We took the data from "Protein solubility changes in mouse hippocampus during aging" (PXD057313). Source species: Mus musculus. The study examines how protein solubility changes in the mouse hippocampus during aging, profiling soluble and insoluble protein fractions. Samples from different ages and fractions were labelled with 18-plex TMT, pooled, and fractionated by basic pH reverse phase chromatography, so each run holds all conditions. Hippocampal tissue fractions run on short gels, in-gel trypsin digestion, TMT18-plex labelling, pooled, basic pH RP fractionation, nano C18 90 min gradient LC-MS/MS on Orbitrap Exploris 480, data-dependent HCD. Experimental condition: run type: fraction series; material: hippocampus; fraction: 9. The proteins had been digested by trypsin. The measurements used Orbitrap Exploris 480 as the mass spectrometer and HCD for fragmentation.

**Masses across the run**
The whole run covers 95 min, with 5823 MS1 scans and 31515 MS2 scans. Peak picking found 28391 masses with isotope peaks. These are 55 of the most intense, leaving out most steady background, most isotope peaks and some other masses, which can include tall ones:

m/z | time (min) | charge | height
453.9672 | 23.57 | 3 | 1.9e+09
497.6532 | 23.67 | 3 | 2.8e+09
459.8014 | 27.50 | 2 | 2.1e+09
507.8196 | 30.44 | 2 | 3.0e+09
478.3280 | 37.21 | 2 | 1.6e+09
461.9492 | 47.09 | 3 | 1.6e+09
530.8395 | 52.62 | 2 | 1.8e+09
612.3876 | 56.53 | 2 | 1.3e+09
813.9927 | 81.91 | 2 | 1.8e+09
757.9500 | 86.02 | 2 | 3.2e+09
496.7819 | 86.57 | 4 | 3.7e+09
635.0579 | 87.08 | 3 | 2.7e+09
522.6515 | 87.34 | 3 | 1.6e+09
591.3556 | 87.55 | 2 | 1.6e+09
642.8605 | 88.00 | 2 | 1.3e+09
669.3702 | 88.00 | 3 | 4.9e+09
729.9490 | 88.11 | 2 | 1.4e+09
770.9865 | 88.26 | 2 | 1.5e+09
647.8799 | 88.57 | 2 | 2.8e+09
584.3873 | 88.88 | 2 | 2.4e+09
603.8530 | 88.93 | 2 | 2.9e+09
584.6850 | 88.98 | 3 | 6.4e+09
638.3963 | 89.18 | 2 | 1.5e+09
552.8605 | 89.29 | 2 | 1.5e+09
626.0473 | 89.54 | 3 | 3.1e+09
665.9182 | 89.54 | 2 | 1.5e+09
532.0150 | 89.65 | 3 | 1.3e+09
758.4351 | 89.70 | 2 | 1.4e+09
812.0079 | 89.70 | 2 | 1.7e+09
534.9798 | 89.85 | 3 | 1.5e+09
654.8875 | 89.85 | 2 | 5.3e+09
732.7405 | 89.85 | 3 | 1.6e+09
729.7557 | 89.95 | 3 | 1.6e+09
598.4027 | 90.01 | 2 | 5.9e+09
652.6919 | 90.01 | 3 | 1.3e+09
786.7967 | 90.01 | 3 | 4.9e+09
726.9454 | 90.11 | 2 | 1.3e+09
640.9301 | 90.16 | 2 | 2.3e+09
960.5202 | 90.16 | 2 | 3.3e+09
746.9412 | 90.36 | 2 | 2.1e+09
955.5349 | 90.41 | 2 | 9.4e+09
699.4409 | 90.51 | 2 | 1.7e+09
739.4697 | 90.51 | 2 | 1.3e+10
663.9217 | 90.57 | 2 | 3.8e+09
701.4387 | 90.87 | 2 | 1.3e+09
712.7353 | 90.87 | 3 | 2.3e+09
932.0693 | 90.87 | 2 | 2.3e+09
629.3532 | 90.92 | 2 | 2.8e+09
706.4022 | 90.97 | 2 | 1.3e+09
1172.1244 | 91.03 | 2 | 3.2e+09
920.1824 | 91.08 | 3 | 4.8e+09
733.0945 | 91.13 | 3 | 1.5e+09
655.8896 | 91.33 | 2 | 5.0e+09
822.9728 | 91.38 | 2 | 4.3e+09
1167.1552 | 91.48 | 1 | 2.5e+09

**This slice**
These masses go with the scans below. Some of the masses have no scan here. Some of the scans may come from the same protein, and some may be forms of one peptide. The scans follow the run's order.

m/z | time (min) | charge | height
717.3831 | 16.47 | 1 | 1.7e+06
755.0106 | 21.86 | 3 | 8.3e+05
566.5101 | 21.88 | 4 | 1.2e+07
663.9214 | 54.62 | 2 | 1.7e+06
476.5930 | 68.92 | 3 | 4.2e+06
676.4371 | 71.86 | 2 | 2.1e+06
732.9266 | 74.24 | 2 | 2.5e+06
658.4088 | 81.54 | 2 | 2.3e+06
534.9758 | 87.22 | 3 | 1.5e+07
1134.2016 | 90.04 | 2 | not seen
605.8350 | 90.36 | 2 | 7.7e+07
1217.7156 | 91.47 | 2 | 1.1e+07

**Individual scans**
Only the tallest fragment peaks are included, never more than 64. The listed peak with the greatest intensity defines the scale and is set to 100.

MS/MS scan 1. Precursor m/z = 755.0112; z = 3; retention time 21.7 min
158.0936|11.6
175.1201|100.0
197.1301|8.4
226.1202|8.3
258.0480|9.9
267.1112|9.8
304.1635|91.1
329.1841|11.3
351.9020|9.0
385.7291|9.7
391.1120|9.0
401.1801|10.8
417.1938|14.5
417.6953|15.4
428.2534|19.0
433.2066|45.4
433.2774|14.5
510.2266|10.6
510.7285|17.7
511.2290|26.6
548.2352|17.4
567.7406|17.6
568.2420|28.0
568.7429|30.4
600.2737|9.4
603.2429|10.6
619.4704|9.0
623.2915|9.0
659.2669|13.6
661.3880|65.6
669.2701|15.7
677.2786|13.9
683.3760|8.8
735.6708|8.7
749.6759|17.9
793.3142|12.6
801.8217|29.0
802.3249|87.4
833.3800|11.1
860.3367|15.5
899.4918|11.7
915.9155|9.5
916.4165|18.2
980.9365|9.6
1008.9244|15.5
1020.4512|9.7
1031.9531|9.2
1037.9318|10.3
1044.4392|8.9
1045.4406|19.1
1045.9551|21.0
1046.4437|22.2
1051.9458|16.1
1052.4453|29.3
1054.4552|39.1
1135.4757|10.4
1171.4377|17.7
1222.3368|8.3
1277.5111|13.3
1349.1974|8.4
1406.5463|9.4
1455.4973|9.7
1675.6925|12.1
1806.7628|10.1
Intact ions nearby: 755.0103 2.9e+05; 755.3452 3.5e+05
Annotated peaks: y1 175.1201, y2 304.1635, y3 433.2066, y4 548.2352, y5 677.2786, y6 833.3800, y6^2 417.1938, y8^2 510.2266, y9^2 567.7406, y13^2 801.8217, b1 433.2774, b3 661.3880, b13^2 915.9155, y1-NH3 158.0936, y5-H2O 659.2669, y13-NH3^2 793.3142, int(DRE) 401.1801, y6^2+i 417.6953, b13^2+i 916.4165
First choice: [+304.2071]-QLDHESDDADREDEER
Conf.: secure, 99%

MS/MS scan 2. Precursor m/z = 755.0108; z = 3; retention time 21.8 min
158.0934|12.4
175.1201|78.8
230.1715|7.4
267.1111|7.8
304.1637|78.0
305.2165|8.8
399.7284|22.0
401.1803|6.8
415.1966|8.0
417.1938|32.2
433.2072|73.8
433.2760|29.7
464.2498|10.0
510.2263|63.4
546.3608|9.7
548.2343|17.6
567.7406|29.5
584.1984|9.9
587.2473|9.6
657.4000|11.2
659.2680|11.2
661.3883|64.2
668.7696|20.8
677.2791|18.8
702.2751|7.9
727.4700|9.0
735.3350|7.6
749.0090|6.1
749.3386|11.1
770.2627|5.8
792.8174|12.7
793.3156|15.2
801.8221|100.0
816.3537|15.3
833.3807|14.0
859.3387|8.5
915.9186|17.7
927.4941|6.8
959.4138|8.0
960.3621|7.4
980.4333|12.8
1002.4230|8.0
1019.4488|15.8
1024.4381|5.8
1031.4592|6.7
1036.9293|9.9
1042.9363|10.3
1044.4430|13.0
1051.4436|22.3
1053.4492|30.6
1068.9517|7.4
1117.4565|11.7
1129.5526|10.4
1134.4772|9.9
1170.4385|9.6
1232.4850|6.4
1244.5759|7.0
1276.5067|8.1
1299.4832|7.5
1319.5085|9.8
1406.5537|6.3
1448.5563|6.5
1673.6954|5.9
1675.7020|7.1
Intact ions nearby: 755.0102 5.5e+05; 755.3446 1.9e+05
Same precursor as scan 1 and at about the same time. The peaks in common include that scan's y3, y4, y5, y6, y6^2, y8^2, y9^2 and y13^2.
Annotated peaks: y1 175.1201, y2 304.1637, y3 433.2072, y4 548.2343, y5 677.2791, y6 833.3807, y6^2 417.1938, y8 1019.4488, y8^2 510.2263, y9 1134.4772, y9^2 567.7406, y11^2 668.7696, y13^2 801.8221, y14^2 859.3387, b1 433.2760, b2 546.3608, b3 661.3883, b4^2 399.7284, b5 927.4941, b5^2 464.2498, b7 1129.5526, b8 1244.5759, b13^2 915.9186, b14^2 980.4333, y1-NH3 158.0934, y3-H2O 415.1966, y5-H2O 659.2680, y6-NH3 816.3537, y8-NH3 1002.4230, y9-NH3 1117.4565, y10-NH3 1232.4850, y11-NH3 1319.5085, y12-NH3 1448.5563, y13-H2O^2 792.8174, y13-NH3^2 793.3156, p-H2O^3 749.0090, p-NH3^3 749.3386, int(HE) 267.1111, int(DRE) 401.1803, whole tag 305.2165
First choice: [+304.2071]-QLDHESDDADREDEER
Conf.: secure, 99%

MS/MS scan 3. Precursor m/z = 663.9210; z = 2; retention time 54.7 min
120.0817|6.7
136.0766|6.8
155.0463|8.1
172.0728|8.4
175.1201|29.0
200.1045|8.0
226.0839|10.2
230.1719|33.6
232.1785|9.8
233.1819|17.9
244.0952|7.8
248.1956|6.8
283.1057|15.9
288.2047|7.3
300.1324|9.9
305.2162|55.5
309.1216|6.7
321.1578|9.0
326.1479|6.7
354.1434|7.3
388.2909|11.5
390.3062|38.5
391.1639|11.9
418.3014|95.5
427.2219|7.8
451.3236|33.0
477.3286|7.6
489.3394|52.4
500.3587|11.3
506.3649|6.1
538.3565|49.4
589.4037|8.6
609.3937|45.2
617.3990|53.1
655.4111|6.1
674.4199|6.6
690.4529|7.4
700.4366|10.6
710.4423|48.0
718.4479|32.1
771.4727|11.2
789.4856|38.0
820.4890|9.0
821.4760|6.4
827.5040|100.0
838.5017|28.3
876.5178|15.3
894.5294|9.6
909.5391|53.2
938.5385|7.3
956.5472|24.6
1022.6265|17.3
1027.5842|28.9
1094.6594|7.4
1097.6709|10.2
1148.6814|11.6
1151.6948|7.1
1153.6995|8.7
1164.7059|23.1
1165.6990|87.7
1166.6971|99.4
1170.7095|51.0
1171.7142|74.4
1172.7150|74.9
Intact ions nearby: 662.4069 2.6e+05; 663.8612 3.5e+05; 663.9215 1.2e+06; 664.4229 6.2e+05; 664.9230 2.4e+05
Annotated peaks: y1 451.3236, y2 538.3565, y3 609.3937, y4 710.4423, y5 838.5017, y6 909.5391, b1 418.3014, b2 489.3394, b3 617.3990, b4 718.4479, b5 789.4856, b6 876.5178, y5-H2O 820.4890, y5-NH3 821.4760, b4-H2O 700.4366, b5-H2O 771.4727, a1 390.3062, a3 589.4037, a4 690.4529, p-NH3^2 655.4111, whole tag 305.2162
First choice: [+304.2071]-LAQTASK[+304.2071]
Conf.: secure, 99%

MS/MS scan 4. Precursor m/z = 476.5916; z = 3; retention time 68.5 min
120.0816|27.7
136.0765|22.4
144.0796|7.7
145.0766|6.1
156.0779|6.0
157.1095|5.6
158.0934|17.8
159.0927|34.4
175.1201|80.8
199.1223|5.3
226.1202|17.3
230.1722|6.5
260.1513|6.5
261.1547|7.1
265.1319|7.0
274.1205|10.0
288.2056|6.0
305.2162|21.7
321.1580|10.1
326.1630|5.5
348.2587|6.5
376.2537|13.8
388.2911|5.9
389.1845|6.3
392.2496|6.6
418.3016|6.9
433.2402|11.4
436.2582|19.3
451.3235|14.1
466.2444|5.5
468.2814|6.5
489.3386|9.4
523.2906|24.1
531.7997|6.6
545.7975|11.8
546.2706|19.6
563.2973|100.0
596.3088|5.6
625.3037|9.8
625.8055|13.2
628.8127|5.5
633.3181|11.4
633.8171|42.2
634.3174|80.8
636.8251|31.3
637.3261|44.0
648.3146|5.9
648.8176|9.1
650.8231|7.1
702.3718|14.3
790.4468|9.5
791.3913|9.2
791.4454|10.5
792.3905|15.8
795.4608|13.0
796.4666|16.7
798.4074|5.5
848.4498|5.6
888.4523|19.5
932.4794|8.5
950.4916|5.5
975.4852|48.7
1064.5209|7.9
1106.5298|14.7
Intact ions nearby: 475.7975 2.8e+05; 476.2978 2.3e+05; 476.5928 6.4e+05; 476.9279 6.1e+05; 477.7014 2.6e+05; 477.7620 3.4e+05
Annotated peaks: y1 175.1201, y3 466.2444, y4 563.2973, b1 436.2582, b2 523.2906, b4^2 433.2402, b6^2 545.7975, y1-H2O 157.1095, y1-NH3 158.0934, y2-NH3 321.1580, y4-NH3 546.2706, y5-NH3 702.3718, y6-NH3 888.4523, y7-NH3 975.4852, b4-NH3 848.4498, int(PQ) 226.1202, int(SW) 274.1205, int(PQY) 389.1845, immonium Y 136.0765, immonium W 159.0927, whole tag 305.2162
First choice: [+304.2071]-MSWRPQYR
Conf.: secure, 99%

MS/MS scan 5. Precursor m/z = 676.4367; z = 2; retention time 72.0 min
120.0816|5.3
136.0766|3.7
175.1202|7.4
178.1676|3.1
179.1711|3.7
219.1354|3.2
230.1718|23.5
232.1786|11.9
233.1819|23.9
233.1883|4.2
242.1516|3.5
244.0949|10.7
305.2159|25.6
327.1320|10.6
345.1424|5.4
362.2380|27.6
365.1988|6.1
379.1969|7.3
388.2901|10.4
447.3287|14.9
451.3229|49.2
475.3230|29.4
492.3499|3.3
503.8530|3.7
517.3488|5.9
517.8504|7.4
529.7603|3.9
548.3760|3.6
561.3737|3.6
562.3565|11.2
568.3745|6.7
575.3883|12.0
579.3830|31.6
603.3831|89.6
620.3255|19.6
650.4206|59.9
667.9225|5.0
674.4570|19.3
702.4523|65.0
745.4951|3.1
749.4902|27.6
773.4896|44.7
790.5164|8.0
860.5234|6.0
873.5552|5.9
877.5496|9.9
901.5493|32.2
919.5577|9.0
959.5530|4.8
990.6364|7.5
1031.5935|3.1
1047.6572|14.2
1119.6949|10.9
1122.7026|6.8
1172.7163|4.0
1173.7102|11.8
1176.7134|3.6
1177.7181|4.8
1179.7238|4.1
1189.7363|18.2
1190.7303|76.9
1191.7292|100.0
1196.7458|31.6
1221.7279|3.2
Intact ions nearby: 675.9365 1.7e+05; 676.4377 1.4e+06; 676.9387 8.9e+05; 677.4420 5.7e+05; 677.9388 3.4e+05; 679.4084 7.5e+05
Annotated peaks: y1 451.3229, y2 579.3830, y3 650.4206, y4 749.4902, y5 877.5496, y6 990.6364, b1 362.2380, b2 475.3230, b3 603.3831, b4 702.4523, b5 773.4896, b6 901.5493, y2-H2O 561.3737, y2-NH3 562.3565, y5-NH3 860.5234, a2 447.3287, a3 575.3883, a4 674.4570, a5 745.4951, a6 873.5552, p-NH3^2 667.9225, int(LQ) 242.1516, whole tag 305.2159
First choice: [+304.2071]-GLQVAQK[+304.2071]
Conf.: secure, 99%

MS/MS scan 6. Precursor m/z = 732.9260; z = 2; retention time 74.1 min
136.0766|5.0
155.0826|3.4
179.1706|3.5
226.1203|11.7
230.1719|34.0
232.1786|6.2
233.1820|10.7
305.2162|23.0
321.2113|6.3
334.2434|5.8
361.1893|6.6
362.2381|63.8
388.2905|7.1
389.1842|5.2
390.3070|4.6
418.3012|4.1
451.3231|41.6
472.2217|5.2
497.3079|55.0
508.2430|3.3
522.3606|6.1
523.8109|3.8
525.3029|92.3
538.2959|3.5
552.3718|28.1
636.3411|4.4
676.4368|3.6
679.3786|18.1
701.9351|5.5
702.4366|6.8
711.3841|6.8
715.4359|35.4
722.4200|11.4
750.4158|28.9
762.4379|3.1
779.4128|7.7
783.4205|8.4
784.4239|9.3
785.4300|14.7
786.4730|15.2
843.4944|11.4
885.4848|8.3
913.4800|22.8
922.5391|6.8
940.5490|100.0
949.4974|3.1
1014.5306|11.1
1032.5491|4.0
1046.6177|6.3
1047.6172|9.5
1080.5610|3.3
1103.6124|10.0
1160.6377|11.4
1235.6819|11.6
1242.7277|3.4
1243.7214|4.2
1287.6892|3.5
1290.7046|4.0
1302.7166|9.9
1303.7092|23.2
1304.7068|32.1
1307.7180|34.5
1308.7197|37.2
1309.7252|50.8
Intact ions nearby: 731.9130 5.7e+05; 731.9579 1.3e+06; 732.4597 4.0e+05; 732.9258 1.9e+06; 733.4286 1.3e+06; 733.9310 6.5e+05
Annotated peaks: y1 451.3231, y2 552.3718, y3 715.4359, y4 786.4730, y5 843.4944, y6 940.5490, y7 1103.6124, b1 362.2381, b2 525.3029, b4 679.3786, b5 750.4158, b6 913.4800, b7 1014.5306, y6-H2O 922.5391, a1 334.2434, a2 497.3079, a5 722.4200, a6 885.4848, int(PG) 155.0826, int(PGA) 226.1203, int(YPGA) 389.1842, immonium Y 136.0766, whole tag 305.2162
First choice: [+304.2071]-GYPGAYTK[+304.2071]
Conf.: secure, 99%

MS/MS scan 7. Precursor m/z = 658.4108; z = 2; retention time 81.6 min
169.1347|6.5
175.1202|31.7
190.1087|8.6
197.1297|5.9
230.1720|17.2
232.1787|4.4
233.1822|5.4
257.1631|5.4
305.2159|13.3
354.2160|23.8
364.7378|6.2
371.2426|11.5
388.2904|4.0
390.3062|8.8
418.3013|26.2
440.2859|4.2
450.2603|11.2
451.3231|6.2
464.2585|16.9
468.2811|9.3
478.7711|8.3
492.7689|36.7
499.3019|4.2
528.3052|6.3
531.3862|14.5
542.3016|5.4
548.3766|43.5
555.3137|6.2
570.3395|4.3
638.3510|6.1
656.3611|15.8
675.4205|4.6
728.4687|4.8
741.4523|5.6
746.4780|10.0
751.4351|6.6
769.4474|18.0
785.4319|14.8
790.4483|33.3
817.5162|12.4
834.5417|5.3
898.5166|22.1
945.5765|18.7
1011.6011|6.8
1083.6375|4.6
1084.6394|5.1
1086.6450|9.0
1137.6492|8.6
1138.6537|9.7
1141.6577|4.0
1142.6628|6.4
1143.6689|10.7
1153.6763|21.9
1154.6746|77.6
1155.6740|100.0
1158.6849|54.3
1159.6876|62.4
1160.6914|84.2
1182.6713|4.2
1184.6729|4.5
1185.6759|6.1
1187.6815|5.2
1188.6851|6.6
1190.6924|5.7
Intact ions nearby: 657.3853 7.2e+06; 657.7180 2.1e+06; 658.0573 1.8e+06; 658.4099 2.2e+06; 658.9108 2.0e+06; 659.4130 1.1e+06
Annotated peaks: y1 175.1202, y3 371.2426, y4 499.3019, y5 570.3395, y7 785.4319, y8 898.5166, b1 418.3013, b2 531.3862, b4 746.4780, b5 817.5162, b6 945.5765, y2-NH3 257.1631, y3-NH3 354.2160, b4-H2O 728.4687, a1 390.3062, whole tag 305.2159
First choice: [+304.2071]-LLQSAQPVR
Conf.: secure, 99%

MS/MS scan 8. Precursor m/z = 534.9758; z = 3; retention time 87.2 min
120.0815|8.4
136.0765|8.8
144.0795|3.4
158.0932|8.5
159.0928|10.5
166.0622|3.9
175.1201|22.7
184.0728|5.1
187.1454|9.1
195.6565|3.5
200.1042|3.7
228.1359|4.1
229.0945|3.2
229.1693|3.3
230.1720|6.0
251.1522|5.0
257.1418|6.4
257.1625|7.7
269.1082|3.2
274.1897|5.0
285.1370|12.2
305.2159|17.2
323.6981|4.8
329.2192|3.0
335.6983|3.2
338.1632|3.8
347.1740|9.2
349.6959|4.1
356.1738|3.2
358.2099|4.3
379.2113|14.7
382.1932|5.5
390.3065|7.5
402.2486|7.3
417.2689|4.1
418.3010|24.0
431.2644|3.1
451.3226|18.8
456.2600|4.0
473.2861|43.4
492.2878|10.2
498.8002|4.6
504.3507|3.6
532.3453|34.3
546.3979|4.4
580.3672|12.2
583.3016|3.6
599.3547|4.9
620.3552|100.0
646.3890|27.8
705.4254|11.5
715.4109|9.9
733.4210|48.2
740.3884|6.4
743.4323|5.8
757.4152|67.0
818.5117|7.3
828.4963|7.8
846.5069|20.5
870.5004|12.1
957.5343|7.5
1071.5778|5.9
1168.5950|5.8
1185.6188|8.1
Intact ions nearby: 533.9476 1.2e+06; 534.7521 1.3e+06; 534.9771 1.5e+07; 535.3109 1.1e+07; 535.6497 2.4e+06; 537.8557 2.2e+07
Annotated peaks: y1 175.1201, y2 274.1897, y3 402.2486, y4 473.2861, y5 620.3552, y6 757.4152, y6^2 379.2113, y7 870.5004, y8 957.5343, y9 1071.5778, y10 1185.6188, b1 418.3010, b2 532.3453, b3 646.3890, b4 733.4210, b5 846.5069, b6^2 492.2878, y1-NH3 158.0932, y2-NH3 257.1625, y4-NH3 456.2600, y6-NH3 740.3884, y10-NH3 1168.5950, b4-H2O 715.4109, b5-H2O 828.4963, a1 390.3065, a2 504.3507, a4 705.4254, a5 818.5117, int(AQ) 200.1042, int(QV) 228.1359, int(NN) 229.0945, int(LH) 251.1522, int(HF-CO) 257.1418, int(HF) 285.1370, int(FAQ) 347.1740, int(HFA) 356.1738, immonium F 120.0815, whole tag 305.2159
First choice: [+304.2071]-LNNSLHFAQVR
Conf.: secure, 99%

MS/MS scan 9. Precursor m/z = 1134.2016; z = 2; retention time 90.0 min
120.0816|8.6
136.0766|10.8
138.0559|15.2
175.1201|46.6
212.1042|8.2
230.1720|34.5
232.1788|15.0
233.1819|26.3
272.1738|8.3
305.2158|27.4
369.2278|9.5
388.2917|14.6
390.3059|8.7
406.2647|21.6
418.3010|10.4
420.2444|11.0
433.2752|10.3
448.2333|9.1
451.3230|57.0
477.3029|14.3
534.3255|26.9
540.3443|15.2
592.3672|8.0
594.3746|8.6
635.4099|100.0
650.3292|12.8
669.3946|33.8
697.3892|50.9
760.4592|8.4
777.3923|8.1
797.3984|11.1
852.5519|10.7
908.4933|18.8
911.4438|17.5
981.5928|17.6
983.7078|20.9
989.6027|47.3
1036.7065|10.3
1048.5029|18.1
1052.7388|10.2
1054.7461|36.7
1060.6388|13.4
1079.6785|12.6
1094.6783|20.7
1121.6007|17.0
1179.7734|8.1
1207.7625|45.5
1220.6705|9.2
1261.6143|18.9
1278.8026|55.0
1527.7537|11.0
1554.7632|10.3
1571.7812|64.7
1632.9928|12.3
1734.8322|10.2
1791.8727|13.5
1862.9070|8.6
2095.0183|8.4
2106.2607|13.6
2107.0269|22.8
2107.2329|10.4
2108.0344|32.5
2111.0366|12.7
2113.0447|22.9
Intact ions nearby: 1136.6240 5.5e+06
Annotated peaks: y1 451.3230, y3 635.4099, y7 989.6027, y8 1060.6388, b1 420.2444, b2 852.5519, b3 981.5928, b4 1094.6783, b5 1207.7625, b6 1278.8026, b9^2 760.4592, b10 1632.9928, a5 1179.7734, whole tag 305.2158
First choice: [+304.2071]-DK[+304.2071]ELLAPSGLPSK[+304.2071]
Conf.: secure, 99%

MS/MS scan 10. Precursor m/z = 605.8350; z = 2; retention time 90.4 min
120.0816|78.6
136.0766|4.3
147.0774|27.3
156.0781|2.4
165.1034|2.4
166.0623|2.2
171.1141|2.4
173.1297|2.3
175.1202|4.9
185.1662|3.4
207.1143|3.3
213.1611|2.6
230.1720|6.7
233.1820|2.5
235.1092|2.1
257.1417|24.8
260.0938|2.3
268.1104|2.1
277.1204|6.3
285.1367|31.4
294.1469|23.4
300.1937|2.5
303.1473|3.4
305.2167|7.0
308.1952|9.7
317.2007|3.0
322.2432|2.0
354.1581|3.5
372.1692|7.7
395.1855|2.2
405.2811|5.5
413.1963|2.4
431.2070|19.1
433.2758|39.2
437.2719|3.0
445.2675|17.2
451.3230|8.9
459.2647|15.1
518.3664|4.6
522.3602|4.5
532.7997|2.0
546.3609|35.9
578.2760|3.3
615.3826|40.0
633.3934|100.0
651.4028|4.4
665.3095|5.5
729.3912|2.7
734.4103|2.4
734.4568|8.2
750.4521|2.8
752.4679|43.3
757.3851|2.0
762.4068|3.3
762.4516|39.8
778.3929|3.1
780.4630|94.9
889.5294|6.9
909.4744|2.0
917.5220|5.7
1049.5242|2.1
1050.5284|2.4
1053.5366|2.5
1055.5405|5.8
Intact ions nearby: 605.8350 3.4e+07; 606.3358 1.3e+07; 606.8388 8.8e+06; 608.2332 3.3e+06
Annotated peaks: y1 147.0774, y2 294.1469, y3 431.2070, y4 578.2760, y5 665.3095, y6 778.3929, b1 433.2758, b2 546.3609, b3 633.3934, b4 780.4630, b5 917.5220, b5^2 459.2647, b6^2 532.7997, y2-NH3 277.1204, y3-H2O 413.1963, b3-H2O 615.3826, b4-H2O 762.4516, a1 405.2811, a2 518.3664, a4 752.4679, a5 889.5294, int(SF-CO) 207.1143, int(SF) 235.1092, int(FH-CO) 257.1417, int(FH) 285.1367, int(SFH-H2O) 354.1581, int(SFH) 372.1692, immonium F 120.0816, whole tag 305.2167
First choice: [+304.2071]-QLSFHFQ
Conf.: secure, 99%

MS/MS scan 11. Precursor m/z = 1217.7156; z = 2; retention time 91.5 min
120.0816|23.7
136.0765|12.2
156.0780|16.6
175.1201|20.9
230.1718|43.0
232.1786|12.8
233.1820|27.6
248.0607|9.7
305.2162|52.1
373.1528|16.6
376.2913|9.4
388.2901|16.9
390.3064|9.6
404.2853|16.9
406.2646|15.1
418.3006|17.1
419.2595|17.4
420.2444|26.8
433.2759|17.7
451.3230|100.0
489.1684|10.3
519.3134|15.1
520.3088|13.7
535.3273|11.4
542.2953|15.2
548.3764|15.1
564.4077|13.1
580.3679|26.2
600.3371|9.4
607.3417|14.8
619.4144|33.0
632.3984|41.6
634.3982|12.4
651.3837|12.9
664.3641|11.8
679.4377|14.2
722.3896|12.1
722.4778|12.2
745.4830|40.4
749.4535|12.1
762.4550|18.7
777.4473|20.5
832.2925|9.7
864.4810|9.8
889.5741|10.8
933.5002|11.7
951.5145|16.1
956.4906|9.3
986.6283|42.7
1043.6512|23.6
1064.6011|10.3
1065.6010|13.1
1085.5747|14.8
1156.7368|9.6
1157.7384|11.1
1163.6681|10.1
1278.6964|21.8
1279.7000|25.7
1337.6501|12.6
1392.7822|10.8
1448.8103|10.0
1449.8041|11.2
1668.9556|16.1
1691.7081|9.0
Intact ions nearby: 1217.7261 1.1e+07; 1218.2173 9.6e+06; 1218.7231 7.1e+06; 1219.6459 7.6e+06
Annotated peaks: y1 451.3230, y2 580.3679, y3 679.4377, y5 889.5741, y6 986.6283, y7 1043.6512, y8 1156.7368, b1 419.2595, b2 520.3088, b3 607.3417, b4 664.3641, b5 777.4473, b6 864.4810, b7 951.5145, b8 1064.6011, b9 1163.6681, b10 1278.6964, b12 1448.8103, b7-H2O 933.5002, a5 749.4535, whole tag 305.2162, b8+i 1065.6010, y8+i 1157.7384, b10+i 1279.7000, b12+i 1449.8041
First choice: [+304.2071]-NTSGLSSLVDLGPPLVEK[+304.2071]
Conf.: secure, 99%

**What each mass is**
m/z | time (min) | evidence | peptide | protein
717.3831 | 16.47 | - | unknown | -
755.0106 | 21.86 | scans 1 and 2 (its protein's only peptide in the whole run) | [+304.2071]-QLDHESDDADREDEER | Dmxl2 (rests on one peptide)
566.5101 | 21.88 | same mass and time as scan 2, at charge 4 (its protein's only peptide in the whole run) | [+304.2071]-QLDHESDDADREDEER | Dmxl2 (rests on one peptide)
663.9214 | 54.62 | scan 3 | [+304.2071]-LAQTASK[+304.2071] | Apc
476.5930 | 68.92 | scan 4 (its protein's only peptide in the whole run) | [+304.2071]-MSWRPQYR | Coro2b (rests on one peptide)
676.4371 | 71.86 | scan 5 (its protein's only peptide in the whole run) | [+304.2071]-GLQVAQK[+304.2071] | Kif21b (rests on one peptide)
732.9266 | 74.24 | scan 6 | [+304.2071]-GYPGAYTK[+304.2071] | Gart
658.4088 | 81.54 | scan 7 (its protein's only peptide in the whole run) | [+304.2071]-LLQSAQPVR | Anapc1 (rests on one peptide)
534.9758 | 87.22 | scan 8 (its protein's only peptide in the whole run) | [+304.2071]-LNNSLHFAQVR | Naa25 (rests on one peptide)
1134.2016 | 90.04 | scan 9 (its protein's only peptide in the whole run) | [+304.2071]-DK[+304.2071]ELLAPSGLPSK[+304.2071] | Kif21a (rests on one peptide)
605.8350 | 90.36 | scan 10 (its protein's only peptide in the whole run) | [+304.2071]-QLSFHFQ | Wars1 (rests on one peptide)
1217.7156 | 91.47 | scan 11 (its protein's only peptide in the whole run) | [+304.2071]-NTSGLSSLVDLGPPLVEK[+304.2071] | Skt (rests on one peptide)